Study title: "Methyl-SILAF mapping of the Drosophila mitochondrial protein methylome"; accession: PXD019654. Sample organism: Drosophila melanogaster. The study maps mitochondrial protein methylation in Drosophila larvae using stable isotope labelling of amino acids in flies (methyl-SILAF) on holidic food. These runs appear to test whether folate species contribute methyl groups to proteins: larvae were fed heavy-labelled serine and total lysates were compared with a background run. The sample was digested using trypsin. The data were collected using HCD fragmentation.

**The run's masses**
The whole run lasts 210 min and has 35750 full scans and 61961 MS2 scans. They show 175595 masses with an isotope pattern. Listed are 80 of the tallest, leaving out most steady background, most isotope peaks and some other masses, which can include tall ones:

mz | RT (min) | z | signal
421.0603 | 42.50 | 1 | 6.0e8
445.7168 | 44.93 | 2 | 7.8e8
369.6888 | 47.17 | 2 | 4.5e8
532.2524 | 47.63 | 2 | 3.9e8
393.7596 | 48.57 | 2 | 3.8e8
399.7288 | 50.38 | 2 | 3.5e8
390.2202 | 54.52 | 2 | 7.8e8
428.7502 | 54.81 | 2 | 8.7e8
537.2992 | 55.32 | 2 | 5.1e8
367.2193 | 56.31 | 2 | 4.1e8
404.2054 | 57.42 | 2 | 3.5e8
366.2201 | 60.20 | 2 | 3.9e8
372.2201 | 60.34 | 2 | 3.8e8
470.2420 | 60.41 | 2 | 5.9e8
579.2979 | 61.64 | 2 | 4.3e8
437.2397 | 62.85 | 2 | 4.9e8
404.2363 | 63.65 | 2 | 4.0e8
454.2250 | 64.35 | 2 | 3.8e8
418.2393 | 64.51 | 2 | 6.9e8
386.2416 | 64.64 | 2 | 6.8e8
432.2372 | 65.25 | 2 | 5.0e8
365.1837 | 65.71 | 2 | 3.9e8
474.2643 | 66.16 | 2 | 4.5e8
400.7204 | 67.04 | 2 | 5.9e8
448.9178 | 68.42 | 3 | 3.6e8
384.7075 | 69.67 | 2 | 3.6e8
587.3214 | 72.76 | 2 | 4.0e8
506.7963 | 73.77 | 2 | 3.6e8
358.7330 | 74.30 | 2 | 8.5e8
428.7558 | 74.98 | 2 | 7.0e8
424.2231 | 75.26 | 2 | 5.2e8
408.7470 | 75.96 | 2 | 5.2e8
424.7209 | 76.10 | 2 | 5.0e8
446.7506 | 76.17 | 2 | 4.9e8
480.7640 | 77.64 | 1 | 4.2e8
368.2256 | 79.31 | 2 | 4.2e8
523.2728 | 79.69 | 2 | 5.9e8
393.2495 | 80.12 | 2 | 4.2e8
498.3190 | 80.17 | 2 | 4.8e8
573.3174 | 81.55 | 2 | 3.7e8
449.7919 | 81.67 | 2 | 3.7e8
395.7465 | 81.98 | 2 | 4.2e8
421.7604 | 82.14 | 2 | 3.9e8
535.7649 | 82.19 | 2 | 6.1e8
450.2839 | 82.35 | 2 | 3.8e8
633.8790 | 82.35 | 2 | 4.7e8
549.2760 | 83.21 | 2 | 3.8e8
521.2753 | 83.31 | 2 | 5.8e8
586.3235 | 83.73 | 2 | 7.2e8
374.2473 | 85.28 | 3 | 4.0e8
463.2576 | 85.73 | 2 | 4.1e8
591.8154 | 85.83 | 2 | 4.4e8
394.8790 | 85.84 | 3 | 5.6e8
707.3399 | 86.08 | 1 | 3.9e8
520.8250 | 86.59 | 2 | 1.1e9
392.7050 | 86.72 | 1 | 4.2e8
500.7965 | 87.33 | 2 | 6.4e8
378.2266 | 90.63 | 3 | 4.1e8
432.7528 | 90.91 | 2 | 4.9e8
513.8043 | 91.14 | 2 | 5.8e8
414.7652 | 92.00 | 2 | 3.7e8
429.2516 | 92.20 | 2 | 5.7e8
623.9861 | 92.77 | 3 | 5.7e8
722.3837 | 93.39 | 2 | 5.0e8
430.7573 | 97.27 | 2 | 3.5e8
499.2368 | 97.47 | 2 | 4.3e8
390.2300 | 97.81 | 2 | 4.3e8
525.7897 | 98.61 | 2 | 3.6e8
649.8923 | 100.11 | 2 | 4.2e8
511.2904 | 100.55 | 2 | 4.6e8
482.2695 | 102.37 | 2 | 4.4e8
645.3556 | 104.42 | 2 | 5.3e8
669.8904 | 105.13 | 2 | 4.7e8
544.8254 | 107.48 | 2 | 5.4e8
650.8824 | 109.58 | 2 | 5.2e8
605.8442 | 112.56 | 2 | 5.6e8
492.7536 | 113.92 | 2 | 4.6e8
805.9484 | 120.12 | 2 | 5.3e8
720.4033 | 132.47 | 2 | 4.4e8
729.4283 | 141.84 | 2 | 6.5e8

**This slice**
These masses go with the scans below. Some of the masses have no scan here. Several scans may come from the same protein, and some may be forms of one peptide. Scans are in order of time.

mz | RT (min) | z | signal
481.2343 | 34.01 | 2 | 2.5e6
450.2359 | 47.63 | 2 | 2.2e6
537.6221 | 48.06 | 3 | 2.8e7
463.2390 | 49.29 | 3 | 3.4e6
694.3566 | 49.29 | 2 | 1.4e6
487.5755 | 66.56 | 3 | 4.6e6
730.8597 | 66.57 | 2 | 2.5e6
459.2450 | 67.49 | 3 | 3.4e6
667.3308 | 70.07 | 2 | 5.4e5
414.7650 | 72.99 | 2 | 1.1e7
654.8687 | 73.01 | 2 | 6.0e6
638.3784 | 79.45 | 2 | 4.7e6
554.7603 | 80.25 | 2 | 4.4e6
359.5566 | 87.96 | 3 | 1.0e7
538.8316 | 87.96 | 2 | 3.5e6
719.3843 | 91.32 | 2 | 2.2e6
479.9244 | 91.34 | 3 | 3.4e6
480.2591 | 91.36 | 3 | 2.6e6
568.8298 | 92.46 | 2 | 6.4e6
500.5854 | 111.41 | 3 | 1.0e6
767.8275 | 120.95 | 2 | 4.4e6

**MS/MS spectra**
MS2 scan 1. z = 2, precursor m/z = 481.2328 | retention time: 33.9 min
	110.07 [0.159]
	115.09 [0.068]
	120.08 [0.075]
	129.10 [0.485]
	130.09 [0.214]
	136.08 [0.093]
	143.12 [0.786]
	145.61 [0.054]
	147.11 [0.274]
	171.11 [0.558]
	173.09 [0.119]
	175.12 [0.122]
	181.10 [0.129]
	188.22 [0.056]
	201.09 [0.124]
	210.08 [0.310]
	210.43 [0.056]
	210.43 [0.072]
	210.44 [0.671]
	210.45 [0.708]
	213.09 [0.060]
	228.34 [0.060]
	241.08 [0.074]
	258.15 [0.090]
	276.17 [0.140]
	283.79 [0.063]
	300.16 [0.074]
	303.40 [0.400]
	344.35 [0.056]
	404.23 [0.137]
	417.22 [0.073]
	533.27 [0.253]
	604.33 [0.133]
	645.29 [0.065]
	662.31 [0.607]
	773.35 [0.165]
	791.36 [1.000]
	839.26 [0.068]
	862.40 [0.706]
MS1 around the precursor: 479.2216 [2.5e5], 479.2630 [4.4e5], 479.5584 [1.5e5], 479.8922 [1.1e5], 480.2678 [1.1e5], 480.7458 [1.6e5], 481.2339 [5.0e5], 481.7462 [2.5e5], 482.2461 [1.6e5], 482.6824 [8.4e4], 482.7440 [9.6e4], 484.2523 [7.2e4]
Ion assignments: 175.12 y1+; 276.17 y2+; 404.23 y3+; 533.27 y4+; 662.31 y5+; 791.36 y6+; 862.40 y7+; 171.11 b2+; 300.16 b3+; 773.35 y6-H2O+; 143.12 a2+; 173.09 internal-AE-CO; 201.09 internal-AE
Likeliest peptide: VAEEEQTR
Confidence in the match: fairly confident, 90%
Source protein: Large ribosomal subunit protein uL16m (mRpL16, O46082)

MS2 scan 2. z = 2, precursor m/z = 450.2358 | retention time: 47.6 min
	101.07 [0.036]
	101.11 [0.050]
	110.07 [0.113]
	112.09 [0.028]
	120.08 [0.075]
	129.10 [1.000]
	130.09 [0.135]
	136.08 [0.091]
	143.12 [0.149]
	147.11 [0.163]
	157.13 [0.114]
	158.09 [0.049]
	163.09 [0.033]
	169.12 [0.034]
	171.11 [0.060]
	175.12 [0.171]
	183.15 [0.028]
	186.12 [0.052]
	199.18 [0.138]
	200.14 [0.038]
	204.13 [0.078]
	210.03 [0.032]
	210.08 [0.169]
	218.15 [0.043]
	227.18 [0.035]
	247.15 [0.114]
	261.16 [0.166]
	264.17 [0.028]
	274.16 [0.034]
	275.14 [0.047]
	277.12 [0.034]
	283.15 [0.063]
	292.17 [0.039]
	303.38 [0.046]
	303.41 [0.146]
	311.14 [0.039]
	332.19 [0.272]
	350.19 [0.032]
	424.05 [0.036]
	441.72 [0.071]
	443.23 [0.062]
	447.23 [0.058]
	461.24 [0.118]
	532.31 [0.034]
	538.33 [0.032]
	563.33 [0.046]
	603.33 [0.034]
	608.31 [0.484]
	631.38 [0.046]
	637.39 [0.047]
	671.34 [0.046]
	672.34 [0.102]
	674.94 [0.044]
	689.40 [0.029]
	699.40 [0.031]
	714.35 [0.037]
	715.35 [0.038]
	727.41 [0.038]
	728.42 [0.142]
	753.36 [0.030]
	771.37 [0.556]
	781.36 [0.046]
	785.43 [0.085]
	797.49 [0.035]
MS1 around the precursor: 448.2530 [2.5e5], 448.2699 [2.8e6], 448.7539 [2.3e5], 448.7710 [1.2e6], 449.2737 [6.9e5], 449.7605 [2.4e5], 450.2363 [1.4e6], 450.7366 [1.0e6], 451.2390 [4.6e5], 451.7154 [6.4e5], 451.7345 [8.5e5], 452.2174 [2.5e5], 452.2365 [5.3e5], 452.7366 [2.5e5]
Ion assignments: 147.11 y1+; 204.13 y2+; 261.16 y3+; 332.19 y4+; 461.24 y5+; 608.31 y6+; 771.37 y7+; 292.17 b2+; 753.36 b7+; 129.10 y1-H2O+; 130.09 y1-NH3+; 186.12 y2-H2O+; 443.23 y5-H2O+; 274.16 b2-H2O+; 275.14 b2-NH3+; 101.11 a1+; 264.17 a2+; 441.72 prec-NH3++; 120.08 immonium F; 136.08 immonium Y
Likeliest peptide: KYFEAGGK
Confidence in the match: confident, 99%
Source protein: AFG3 like matrix AAA peptidase subunit 2, isoform A (Afg3l2, Q8T4G5)

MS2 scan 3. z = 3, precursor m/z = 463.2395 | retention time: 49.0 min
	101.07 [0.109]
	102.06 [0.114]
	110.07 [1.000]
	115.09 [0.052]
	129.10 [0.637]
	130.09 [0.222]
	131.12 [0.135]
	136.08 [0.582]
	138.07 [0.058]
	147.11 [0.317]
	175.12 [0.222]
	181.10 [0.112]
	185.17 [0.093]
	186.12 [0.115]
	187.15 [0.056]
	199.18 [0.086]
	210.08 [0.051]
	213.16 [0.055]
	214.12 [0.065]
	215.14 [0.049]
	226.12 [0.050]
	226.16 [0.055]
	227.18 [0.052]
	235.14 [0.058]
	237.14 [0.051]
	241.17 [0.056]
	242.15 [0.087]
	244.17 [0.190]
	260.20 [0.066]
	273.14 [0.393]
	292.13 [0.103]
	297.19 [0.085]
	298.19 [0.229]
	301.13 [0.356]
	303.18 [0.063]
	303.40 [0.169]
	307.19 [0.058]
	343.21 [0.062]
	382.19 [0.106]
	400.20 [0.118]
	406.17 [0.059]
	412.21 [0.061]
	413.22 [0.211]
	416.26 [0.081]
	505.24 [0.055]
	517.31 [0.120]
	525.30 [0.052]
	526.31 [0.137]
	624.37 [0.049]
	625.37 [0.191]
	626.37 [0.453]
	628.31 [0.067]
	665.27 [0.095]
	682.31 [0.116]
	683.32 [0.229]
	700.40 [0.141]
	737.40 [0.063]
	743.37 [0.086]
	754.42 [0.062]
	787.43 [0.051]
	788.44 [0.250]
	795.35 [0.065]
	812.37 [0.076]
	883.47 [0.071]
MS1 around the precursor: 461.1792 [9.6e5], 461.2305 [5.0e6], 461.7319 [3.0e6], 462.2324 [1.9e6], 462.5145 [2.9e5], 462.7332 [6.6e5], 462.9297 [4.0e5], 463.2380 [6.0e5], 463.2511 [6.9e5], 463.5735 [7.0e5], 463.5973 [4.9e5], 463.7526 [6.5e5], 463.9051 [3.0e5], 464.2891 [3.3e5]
Ion assignments: 147.11 y1+; 244.17 y2+; 626.37 y5+; 754.42 y6+; 883.47 y7+; 292.13 b2+; 406.17 b3+; 505.24 b4+; 129.10 y1-H2O+; 130.09 y1-NH3+; 226.16 y2-H2O+; 737.40 y6-NH3+; 101.07 immonium Q; 102.06 immonium E; 136.08 immonium Y
Likeliest peptide: YQNVEQPERPK
Confidence in the match: confident, 99%
Source protein: Large ribosomal subunit protein uL16m (mRpL16, O46082)

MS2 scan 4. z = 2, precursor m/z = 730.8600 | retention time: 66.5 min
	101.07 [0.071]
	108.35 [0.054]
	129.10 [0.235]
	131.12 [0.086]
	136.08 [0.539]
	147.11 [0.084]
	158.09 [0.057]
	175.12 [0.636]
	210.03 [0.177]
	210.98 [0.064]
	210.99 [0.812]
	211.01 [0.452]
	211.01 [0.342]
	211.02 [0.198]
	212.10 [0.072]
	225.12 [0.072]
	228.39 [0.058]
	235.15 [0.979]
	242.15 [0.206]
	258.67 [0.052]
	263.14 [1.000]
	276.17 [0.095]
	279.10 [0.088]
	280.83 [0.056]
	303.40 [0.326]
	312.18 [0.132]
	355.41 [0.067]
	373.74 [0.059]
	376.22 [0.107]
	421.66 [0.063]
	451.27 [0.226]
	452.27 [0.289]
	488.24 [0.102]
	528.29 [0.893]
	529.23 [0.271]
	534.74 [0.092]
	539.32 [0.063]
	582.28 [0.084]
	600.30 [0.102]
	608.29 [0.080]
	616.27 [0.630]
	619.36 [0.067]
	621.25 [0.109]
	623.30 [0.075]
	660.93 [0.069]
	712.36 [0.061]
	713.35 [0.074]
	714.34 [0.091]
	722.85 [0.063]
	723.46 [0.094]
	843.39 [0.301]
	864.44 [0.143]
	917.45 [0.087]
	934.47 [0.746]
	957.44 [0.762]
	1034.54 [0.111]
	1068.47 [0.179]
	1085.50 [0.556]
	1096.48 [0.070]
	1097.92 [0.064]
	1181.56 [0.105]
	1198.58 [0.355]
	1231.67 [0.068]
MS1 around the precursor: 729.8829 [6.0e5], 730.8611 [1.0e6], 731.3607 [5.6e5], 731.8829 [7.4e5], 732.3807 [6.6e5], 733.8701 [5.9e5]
Ion assignments: 175.12 y1+; 312.18 y2+; 529.23 y4+; 616.27 y5+; 843.39 y7+; 957.44 y8+; 1085.50 y9+; 1198.58 y10+; 263.14 b2+; 376.22 b3+; 158.09 y1-NH3+; 1068.47 y9-NH3+; 534.74 y9-NH3++; 1181.56 y10-NH3+; 235.15 a2+; 242.15 internal-IQ; 101.07 immonium Q; 136.08 immonium Y
Likeliest peptide: YVIQNNLSGC(cam)HR
Confidence in the match: confident, 99%
Source protein: Large ribosomal subunit protein uL16m (mRpL16, O46082)

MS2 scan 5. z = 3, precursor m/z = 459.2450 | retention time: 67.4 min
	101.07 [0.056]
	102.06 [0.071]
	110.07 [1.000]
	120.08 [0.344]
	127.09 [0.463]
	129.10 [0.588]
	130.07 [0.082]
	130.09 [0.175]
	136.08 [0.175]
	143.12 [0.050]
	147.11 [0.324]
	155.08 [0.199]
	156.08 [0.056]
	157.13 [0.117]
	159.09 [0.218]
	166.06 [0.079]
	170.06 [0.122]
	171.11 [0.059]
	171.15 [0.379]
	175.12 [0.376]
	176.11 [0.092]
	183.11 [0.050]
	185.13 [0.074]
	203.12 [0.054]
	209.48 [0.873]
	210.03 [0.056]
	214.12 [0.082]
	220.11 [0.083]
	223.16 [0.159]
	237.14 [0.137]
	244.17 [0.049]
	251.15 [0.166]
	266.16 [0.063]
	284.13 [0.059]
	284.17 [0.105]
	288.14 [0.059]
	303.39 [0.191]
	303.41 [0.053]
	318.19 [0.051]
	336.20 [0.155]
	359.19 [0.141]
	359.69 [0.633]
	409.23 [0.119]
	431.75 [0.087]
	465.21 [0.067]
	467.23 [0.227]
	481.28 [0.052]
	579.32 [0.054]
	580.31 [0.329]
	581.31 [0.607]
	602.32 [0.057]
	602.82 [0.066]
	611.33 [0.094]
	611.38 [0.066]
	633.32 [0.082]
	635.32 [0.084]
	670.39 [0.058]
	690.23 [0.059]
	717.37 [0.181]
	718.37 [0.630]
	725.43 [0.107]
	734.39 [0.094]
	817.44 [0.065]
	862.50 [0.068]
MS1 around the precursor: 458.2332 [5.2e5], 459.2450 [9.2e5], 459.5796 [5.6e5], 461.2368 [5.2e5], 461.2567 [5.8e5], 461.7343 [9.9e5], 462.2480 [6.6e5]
Ion assignments: 147.11 y1+; 284.17 y2+; 611.38 y5+; 725.43 y6+; 862.50 y7+; 431.75 y7++; 481.28 y8++; 611.33 y10++; 155.08 b2+; 284.13 b3+; 129.10 y1-H2O+; 130.09 y1-NH3+; 266.16 y2-H2O+; 602.32 y10-H2O++; 602.82 y10-NH3++; 127.09 a2+; 102.06 immonium E; 110.07 immonium H
Likeliest peptide: GPEMVHNTLLHK
Confidence in the match: confident, 99%
Source protein: Large ribosomal subunit protein uL16m (mRpL16, O46082)

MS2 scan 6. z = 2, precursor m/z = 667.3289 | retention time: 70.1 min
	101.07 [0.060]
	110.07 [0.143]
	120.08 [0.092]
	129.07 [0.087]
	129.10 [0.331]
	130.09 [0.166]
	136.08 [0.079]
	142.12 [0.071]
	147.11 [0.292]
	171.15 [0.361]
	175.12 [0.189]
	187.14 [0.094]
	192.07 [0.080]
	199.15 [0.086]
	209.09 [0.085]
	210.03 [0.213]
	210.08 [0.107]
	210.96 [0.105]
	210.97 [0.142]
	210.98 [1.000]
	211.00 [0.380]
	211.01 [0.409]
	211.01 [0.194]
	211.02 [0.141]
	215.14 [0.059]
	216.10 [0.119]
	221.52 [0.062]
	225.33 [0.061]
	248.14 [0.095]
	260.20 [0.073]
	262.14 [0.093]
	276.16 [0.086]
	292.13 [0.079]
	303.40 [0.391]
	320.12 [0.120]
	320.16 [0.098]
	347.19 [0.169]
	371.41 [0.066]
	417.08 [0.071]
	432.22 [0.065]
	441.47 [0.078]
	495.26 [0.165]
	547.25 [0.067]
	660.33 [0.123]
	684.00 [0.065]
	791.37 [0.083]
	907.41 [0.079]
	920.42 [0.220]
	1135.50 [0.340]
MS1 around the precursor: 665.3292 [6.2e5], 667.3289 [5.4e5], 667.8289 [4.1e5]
Ion assignments: 175.12 y1+; 432.22 y3+; 547.25 y4+; 660.33 y5+; 791.37 y6+; 920.42 y7+; 1135.50 y9+; 199.15 b2+; 171.15 a2+; 101.07 immonium Q
Likeliest peptide: VVSQEMLDEQR
Confidence in the match: confident, 99%
Source protein: Large ribosomal subunit protein uL16m (mRpL16, O46082)

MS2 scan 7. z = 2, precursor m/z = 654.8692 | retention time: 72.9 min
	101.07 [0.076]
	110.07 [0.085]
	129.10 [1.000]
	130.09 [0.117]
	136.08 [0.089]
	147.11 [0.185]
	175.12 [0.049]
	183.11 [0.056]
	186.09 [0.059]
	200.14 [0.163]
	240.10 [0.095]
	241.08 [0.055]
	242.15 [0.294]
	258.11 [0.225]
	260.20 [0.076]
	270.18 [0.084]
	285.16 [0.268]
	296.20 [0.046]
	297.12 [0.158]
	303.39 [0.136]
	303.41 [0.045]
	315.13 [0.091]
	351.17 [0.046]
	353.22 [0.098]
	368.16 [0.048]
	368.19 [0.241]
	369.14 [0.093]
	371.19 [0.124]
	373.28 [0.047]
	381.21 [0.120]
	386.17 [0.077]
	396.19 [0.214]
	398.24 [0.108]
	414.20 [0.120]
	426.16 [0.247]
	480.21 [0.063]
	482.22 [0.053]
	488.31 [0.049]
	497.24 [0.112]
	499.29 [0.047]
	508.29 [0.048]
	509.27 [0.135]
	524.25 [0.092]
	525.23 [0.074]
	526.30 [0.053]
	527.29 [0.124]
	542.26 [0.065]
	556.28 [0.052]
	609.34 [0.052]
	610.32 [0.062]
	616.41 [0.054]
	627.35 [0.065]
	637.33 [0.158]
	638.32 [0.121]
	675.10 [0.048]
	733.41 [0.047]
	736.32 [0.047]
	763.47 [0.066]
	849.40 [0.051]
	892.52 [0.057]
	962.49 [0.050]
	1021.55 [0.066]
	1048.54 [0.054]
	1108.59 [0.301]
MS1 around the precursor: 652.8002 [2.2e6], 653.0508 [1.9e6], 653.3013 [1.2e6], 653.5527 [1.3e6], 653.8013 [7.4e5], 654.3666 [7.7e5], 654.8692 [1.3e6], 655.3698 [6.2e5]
Ion assignments: no assignments
Likeliest peptide: unknown

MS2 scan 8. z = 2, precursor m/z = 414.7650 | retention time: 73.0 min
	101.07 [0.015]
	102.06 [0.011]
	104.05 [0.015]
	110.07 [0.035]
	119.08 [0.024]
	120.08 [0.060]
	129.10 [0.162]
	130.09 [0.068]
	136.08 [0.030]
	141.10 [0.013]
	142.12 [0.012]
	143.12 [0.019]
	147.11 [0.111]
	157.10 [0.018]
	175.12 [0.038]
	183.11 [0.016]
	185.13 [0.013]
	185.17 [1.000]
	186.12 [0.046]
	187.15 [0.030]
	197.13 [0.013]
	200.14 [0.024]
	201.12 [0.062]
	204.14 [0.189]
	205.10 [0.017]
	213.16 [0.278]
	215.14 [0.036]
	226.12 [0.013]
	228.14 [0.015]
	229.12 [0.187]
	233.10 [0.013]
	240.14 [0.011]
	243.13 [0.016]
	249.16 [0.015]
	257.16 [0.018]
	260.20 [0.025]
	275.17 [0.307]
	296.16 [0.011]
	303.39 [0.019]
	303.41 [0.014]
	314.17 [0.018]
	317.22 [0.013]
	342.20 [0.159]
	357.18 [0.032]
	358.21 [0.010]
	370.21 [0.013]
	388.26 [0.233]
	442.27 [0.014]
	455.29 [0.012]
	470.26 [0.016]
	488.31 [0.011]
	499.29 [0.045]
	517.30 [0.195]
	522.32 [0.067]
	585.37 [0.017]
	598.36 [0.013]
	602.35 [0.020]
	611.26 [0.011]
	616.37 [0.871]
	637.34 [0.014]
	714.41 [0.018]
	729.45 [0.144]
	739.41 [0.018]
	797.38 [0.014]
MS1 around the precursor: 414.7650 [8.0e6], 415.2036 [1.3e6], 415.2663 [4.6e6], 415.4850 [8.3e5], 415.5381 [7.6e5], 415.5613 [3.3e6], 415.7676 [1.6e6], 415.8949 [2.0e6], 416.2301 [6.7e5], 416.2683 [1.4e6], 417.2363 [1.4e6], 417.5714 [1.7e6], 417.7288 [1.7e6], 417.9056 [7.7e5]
Ion assignments: 147.11 y1+; 204.14 y2+; 275.17 y3+; 388.26 y4+; 517.30 y5+; 616.37 y6+; 729.45 y7+; 213.16 b2+; 129.10 y1-H2O+; 130.09 y1-NH3+; 186.12 y2-H2O+; 257.16 y3-H2O+; 499.29 y5-H2O+; 598.36 y6-H2O+; 185.17 a2+; 185.13 internal-IA; 201.12 internal-VE-CO; 215.14 internal-EI-CO; 229.12 internal-VE; 243.13 internal-EI; 296.16 internal-EIA-H2O; 314.17 internal-EIA; 342.20 internal-IVE; 455.29 internal-IVEI; 102.06 immonium E
Likeliest peptide: VIVEIAGK
Confidence in the match: confident, 99%
Source protein: Large ribosomal subunit protein uL16m (mRpL16, O46082)

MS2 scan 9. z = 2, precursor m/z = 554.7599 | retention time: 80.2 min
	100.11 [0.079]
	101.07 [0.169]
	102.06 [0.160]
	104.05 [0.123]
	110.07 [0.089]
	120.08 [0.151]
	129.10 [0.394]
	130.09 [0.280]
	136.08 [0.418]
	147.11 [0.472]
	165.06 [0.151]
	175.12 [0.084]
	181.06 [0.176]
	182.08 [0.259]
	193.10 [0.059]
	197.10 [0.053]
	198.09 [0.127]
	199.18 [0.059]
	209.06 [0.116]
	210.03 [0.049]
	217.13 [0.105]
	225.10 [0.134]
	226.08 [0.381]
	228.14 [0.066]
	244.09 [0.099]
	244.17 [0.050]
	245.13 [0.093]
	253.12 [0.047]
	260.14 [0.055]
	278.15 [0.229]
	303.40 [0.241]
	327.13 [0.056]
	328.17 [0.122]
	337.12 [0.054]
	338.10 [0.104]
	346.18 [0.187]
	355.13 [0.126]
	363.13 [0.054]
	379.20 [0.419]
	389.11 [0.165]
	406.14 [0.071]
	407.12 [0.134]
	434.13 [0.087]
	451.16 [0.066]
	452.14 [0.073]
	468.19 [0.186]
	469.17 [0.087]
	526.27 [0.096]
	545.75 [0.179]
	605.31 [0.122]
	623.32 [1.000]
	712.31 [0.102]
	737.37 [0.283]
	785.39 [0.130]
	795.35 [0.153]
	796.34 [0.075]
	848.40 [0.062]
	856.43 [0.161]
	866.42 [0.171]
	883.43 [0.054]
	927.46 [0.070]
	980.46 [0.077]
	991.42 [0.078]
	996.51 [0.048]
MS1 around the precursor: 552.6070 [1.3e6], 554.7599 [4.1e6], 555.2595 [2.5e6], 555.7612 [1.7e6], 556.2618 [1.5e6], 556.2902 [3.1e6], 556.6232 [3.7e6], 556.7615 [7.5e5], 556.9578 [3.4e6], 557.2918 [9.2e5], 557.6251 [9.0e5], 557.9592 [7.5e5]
Ion assignments: 147.11 y1+; 278.15 y2+; 379.20 y3+; 526.27 y4+; 623.32 y5+; 737.37 y6+; 866.42 y7+; 980.46 y8+; 129.10 y1-H2O+; 130.09 y1-NH3+; 260.14 y2-H2O+; 605.31 y5-H2O+; 848.40 y7-H2O+; 225.10 b2-H2O+; 226.08 b2-NH3+; 355.13 b3-NH3+; 468.19 b4-H2O+; 469.17 b4-NH3+; 712.31 b6-H2O+; 101.07 a1+; 545.75 prec-H2O++; 217.13 internal-PF-CO; 244.09 internal-NE; 245.13 internal-PF; 328.17 internal-PFT-H2O; 346.18 internal-PFT; 102.06 immonium E; 104.05 immonium M; 120.08 immonium F
Likeliest peptide: QNENPFTMK
Confidence in the match: confident, 99%
Source protein: Large ribosomal subunit protein uL16m (mRpL16, O46082)

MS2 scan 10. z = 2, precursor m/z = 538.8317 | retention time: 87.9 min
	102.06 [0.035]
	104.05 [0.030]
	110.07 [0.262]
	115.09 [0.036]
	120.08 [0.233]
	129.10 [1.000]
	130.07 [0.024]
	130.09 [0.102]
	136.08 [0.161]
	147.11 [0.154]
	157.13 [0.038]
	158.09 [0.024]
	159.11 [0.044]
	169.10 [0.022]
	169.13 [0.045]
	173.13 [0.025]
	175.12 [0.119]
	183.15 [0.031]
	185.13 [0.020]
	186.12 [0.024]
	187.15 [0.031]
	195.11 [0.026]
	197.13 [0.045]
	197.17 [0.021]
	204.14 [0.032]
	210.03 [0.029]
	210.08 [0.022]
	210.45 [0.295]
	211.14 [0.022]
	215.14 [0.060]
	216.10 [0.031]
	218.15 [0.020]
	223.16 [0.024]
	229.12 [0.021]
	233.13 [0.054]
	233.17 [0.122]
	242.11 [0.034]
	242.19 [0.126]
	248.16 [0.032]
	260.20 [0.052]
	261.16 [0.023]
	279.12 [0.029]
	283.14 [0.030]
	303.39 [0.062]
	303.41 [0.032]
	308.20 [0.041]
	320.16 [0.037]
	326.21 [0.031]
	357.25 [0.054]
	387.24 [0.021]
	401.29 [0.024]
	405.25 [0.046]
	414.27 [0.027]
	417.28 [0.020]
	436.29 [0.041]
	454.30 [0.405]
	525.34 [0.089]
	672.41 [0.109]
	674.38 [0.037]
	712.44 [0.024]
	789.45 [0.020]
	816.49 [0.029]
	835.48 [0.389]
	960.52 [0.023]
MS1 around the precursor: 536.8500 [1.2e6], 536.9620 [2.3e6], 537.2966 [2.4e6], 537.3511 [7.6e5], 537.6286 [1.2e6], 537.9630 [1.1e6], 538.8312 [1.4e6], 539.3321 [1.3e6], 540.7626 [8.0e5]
Ion assignments: 147.11 y1+; 260.20 y2+; 357.25 y3+; 454.30 y4+; 525.34 y5+; 672.41 y6+; 835.48 y7+; 242.19 b2+; 405.25 b3+; 129.10 y1-H2O+; 130.09 y1-NH3+; 436.29 y4-H2O+; 387.24 b3-H2O+; 308.20 internal-PPI; 120.08 immonium F; 136.08 immonium Y
Likeliest peptide: LKYFAPPIK
Confidence in the match: confident, 99%
Source protein: Large ribosomal subunit protein uL16m (mRpL16, O46082)

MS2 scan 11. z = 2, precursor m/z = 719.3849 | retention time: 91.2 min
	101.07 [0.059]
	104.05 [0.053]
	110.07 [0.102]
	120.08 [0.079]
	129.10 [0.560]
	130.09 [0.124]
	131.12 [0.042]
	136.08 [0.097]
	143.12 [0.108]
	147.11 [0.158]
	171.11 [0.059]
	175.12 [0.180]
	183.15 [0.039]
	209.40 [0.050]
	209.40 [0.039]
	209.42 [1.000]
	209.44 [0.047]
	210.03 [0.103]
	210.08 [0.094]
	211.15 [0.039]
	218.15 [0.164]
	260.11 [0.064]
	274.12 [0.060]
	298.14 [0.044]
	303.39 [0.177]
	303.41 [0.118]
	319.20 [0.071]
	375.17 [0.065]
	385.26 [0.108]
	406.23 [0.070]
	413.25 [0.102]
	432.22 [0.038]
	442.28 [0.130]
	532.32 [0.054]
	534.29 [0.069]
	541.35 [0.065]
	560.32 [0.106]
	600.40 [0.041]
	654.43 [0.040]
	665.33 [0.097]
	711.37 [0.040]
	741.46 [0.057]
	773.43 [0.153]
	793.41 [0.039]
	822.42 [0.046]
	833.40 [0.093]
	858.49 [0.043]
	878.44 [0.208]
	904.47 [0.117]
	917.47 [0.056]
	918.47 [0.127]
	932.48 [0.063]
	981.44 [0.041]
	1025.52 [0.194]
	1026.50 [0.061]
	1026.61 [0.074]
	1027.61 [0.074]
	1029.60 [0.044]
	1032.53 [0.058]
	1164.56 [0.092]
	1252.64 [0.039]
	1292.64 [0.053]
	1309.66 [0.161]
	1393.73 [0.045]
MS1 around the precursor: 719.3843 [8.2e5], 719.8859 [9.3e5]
Ion assignments: 147.11 y1+; 218.15 y2+; 319.20 y3+; 406.23 y4+; 534.29 y5+; 665.33 y6+; 878.44 y9+; 1025.52 y10+; 1252.64 y13+; 1309.66 y14+; 413.25 b5+; 560.32 b6+; 773.43 b9+; 904.47 b10+; 1032.53 b11+; 129.10 y1-H2O+; 130.09 y1-NH3+; 1292.64 y14-NH3+; 385.26 a5+; 532.32 a6+; 101.07 immonium Q; 104.05 immonium M; 120.08 immonium F
Likeliest peptide: KGGGLFGGVMQSTAK
Confidence in the match: confident, 99%
Source protein: AFG3 like matrix AAA peptidase subunit 2, isoform A (Afg3l2, Q8T4G5)

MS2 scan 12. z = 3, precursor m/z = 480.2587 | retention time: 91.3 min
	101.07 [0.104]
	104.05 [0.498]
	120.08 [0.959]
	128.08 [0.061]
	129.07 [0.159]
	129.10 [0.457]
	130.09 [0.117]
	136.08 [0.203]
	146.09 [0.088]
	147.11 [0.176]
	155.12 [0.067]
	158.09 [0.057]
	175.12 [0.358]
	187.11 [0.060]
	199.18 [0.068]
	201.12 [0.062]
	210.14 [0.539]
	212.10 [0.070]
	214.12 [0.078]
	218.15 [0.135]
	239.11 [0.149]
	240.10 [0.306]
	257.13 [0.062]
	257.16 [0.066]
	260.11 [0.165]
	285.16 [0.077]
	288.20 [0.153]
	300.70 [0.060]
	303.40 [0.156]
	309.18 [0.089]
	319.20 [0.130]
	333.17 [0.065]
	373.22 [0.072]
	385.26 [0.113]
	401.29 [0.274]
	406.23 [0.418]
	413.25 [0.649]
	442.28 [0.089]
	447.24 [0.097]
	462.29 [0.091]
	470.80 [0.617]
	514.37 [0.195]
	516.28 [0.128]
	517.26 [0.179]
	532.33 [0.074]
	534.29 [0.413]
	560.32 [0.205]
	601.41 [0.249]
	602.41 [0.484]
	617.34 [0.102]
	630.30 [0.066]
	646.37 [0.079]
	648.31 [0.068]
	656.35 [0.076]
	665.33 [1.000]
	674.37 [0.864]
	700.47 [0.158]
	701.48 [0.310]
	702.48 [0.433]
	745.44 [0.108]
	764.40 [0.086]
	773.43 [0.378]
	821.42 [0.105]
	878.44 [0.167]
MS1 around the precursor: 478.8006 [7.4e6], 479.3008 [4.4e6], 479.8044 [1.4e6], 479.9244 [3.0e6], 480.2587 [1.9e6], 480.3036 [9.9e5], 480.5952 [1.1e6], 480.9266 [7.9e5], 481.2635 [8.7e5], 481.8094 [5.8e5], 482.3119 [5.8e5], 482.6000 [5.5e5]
Ion assignments: 147.11 y1+; 218.15 y2+; 319.20 y3+; 406.23 y4+; 534.29 y5+; 665.33 y6+; 333.17 y6++; 764.40 y7+; 821.42 y8+; 878.44 y9+; 413.25 b5+; 560.32 b6+; 617.34 b7+; 309.18 b7++; 674.37 b8+; 773.43 b9+; 129.10 y1-H2O+; 130.09 y1-NH3+; 201.12 y2-NH3+; 516.28 y5-H2O+; 517.26 y5-NH3+; 656.35 b8-H2O+; 385.26 a5+; 532.33 a6+; 646.37 a8+; 745.44 a9+; 214.12 internal-GGV; 260.11 internal-MQ; 285.16 internal-GGGL; 101.07 immonium Q; 104.05 immonium M; 120.08 immonium F
Likeliest peptide: KGGGLFGGVMQSTAK selected as M+1
Confidence in the match: confident, 99%
Source protein: AFG3 like matrix AAA peptidase subunit 2, isoform A (Afg3l2, Q8T4G5)

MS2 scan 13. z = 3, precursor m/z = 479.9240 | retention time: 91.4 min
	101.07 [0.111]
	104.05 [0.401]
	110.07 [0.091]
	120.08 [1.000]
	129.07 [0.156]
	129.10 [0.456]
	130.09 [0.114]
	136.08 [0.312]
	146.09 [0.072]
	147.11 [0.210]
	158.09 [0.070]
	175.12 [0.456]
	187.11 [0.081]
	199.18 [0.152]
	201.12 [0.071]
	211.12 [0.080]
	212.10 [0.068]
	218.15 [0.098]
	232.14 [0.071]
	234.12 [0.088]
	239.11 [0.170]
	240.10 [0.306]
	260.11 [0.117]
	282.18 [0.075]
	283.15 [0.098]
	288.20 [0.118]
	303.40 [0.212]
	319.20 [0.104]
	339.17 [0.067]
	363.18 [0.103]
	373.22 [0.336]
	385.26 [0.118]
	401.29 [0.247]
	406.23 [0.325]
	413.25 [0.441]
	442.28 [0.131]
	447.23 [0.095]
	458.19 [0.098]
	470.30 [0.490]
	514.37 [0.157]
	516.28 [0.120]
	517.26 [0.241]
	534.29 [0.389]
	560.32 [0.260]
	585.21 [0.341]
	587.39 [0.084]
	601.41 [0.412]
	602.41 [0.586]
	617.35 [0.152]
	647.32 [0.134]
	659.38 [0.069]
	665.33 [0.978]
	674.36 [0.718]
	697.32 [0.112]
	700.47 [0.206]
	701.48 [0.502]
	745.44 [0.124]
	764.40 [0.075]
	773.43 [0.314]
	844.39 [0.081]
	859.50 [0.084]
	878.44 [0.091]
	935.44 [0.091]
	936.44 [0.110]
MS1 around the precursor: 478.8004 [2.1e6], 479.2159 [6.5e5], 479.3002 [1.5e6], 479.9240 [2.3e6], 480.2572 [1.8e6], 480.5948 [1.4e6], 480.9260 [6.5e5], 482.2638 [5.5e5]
The same neutral mass as scan 11, in a different charge state and at about the same time. Recurring here: scan 11's b9+, y1+, y2+, y3+, y4+, y5+, y6+ and y9+.
Ion assignments: 147.11 y1+; 218.15 y2+; 319.20 y3+; 406.23 y4+; 534.29 y5+; 665.33 y6+; 764.40 y7+; 878.44 y9+; 413.25 b5+; 560.32 b6+; 617.35 b7+; 674.36 b8+; 773.43 b9+; 129.10 y1-H2O+; 130.09 y1-NH3+; 201.12 y2-NH3+; 516.28 y5-H2O+; 517.26 y5-NH3+; 647.32 y6-H2O+; 385.26 a5+; 745.44 a9+; 260.11 internal-MQ; 101.07 immonium Q; 104.05 immonium M; 120.08 immonium F
Likeliest peptide: KGGGLFGGVMQSTAK
Confidence in the match: confident, 99%
Source protein: AFG3 like matrix AAA peptidase subunit 2, isoform A (Afg3l2, Q8T4G5)

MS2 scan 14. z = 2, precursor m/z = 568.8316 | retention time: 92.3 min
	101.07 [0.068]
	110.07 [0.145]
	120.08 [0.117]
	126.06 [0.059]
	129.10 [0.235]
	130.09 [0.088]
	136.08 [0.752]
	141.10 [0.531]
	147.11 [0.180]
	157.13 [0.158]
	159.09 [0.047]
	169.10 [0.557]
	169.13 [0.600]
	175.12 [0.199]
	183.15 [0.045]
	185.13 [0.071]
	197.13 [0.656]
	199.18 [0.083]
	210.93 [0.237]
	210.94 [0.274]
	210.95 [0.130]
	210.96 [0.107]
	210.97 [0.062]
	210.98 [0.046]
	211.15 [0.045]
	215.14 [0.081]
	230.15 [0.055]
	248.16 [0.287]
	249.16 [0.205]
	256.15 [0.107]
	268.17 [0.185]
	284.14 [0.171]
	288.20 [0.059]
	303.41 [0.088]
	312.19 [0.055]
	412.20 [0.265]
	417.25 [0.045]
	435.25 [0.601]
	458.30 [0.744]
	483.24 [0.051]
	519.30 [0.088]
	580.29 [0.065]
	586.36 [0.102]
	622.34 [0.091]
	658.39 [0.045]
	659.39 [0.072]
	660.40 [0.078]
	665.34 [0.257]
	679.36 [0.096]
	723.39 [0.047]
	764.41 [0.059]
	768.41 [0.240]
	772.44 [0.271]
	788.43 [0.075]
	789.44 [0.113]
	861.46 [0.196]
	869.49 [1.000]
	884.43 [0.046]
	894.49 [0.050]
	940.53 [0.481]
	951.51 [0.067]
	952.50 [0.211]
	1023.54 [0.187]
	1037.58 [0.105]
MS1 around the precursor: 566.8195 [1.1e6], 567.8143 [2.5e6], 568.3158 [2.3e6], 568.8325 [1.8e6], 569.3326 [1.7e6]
Ion assignments: 147.11 y1+; 248.16 y2+; 458.30 y4+; 586.36 y5+; 772.44 y6+; 869.49 y7+; 435.25 y7++; 940.53 y8+; 1037.58 y9+; 519.30 y9++; 197.13 b2+; 268.17 b3+; 679.36 b6+; 129.10 y1-H2O+; 130.09 y1-NH3+; 230.15 y2-H2O+; 169.13 a2+; 141.10 internal-PA-CO; 169.10 internal-PA; 183.15 internal-PI-CO; 211.15 internal-PI; 215.14 internal-IT; 256.15 internal-PW-CO; 284.14 internal-PW; 312.19 internal-PIT; 412.20 internal-PWQ; 483.24 internal-APWQ; 580.29 internal-PAPWQ; 622.34 internal-PWQPI; 723.39 internal-PWQPIT; 101.07 immonium Q; 159.09 immonium W
Likeliest peptide: VPAPWQPITK
Confidence in the match: confident, 99%
Source protein: Large ribosomal subunit protein uL16m (mRpL16, O46082)

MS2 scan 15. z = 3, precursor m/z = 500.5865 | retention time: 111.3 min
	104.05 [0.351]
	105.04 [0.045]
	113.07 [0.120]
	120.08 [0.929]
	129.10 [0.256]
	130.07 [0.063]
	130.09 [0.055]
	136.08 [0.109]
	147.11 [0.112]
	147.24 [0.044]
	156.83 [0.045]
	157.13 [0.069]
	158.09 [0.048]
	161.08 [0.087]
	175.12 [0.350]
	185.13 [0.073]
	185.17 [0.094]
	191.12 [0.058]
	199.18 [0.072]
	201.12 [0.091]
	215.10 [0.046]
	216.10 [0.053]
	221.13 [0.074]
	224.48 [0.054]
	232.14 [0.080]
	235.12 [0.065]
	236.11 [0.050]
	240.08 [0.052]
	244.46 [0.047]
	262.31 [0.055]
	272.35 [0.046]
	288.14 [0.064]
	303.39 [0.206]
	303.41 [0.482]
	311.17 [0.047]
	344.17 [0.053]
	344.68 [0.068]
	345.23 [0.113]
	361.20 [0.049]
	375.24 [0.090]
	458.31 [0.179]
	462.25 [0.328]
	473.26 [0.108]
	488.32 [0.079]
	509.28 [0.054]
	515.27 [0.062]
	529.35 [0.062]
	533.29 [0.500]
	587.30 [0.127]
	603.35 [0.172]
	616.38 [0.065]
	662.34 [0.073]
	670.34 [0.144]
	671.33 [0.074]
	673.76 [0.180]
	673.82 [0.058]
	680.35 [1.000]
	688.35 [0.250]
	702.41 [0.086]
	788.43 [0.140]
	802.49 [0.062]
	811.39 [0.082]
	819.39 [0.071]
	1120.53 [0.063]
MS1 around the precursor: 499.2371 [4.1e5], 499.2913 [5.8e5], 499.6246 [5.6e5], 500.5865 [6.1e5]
Ion assignments: 175.12 y1+; 361.20 y2+; 462.25 y3+; 533.29 y4+; 680.35 y5+; 811.39 y6+; 473.26 b4+; 587.30 b5+; 688.35 b6+; 344.68 b6++; 819.39 b7+; 158.09 y1-NH3+; 344.17 y2-NH3+; 515.27 y4-H2O+; 662.34 y5-H2O+; 670.34 b6-H2O+; 1120.53 b10-H2O+; 216.10 internal-NT; 288.14 internal-TW; 104.05 immonium M; 120.08 immonium F
Likeliest peptide: KMNVNTMFATWR selected as M+1
Confidence in the match: confident, 99%
Source protein: Large ribosomal subunit protein uL16m (mRpL16, O46082)

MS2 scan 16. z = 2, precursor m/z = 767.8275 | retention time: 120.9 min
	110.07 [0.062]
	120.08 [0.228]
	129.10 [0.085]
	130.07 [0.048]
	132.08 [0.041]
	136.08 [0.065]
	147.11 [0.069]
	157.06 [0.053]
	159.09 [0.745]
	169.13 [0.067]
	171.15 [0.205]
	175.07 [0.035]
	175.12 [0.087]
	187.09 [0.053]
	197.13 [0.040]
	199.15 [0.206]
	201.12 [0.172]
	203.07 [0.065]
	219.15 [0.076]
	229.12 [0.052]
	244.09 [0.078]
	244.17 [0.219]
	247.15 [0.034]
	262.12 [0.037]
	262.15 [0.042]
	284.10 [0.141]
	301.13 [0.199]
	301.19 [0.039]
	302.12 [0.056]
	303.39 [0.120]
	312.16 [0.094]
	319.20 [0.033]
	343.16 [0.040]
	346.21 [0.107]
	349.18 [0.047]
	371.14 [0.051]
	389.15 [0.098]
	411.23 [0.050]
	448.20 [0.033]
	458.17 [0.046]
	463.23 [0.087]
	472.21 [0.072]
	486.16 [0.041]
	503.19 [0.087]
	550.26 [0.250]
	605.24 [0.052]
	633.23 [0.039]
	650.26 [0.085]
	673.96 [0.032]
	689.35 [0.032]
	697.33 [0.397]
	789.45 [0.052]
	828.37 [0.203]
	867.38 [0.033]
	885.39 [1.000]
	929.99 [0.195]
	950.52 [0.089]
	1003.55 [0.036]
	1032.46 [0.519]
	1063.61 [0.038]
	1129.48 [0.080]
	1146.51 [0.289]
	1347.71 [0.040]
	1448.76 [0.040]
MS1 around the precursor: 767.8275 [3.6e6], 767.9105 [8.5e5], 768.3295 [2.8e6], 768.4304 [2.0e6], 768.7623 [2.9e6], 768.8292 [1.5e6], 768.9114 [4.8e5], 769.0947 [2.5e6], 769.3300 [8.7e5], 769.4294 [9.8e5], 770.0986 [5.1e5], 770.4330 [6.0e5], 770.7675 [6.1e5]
Ion assignments: 175.12 y1+; 262.15 y2+; 349.18 y3+; 463.23 y4+; 550.26 y5+; 697.33 y6+; 828.37 y7+; 885.39 y8+; 1032.46 y9+; 1146.51 y10+; 203.07 b2+; 389.15 b3+; 503.19 b4+; 650.26 b5+; 867.38 y8-H2O+; 1129.48 y10-NH3+; 371.14 b3-H2O+; 486.16 b4-NH3+; 633.23 b5-NH3+; 175.07 a2+; 262.12 internal-NF; 301.13 internal-WN; 302.12 internal-DW; 448.20 internal-WNF; 120.08 immonium F; 159.09 immonium W
Likeliest peptide: SDWNFGMFSNSSR
Confidence in the match: confident, 99%
Source protein: AFG3 like matrix AAA peptidase subunit 2, isoform A (Afg3l2, Q8T4G5)
Probable second peptide in the scan: DINELTESIYIPK (2+), giving 147.11 y1+; 229.12 b2+; 244.17 y2+; 343.16 b3+; 472.21 b4+; 950.52 y8+; 1063.61 y9+

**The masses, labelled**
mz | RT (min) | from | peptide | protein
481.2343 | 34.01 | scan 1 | VAEEEQTR | mRpL16
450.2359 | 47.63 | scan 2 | KYFEAGGK | Afg3l2
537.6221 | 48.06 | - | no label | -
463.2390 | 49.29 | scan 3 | YQNVEQPERPK | mRpL16
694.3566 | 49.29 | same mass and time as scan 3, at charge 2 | YQNVEQPERPK | mRpL16
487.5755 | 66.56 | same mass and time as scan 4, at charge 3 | YVIQNNLSGC(cam)HR | mRpL16
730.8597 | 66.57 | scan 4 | YVIQNNLSGC(cam)HR | mRpL16
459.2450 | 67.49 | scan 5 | GPEMVHNTLLHK | mRpL16
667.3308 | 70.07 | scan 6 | VVSQEMLDEQR | mRpL16
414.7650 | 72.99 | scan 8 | VIVEIAGK | mRpL16
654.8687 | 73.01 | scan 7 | no label | -
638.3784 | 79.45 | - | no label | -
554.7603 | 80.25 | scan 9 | QNENPFTMK | mRpL16
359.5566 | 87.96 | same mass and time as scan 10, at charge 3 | LKYFAPPIK | mRpL16
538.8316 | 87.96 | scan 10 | LKYFAPPIK | mRpL16
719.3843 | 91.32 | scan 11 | KGGGLFGGVMQSTAK | Afg3l2
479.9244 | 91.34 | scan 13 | KGGGLFGGVMQSTAK | Afg3l2
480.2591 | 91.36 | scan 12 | KGGGLFGGVMQSTAK selected as M+1 | Afg3l2
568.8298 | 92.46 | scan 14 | VPAPWQPITK | mRpL16
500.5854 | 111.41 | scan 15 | KMNVNTMFATWR selected as M+1 | mRpL16
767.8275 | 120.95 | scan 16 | SDWNFGMFSNSSR | Afg3l2

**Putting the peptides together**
- Scans 1, 3, 4, 5, 6, 8, 9, 10, 14 and 15: 10 peptides of Large ribosomal subunit protein uL16m (mRpL16, O46082). These scans cover residues 39-58, 86-97, 124-145, 171-178 and 201-240 of its 254 residues.
- Scans 2, 11, 12, 13 and 16: 3 peptides of AFG3 like matrix AAA peptidase subunit 2, isoform A (Afg3l2, Q8T4G5). These scans cover residues 72-79, 124-136 and 302-316 of its 826 residues.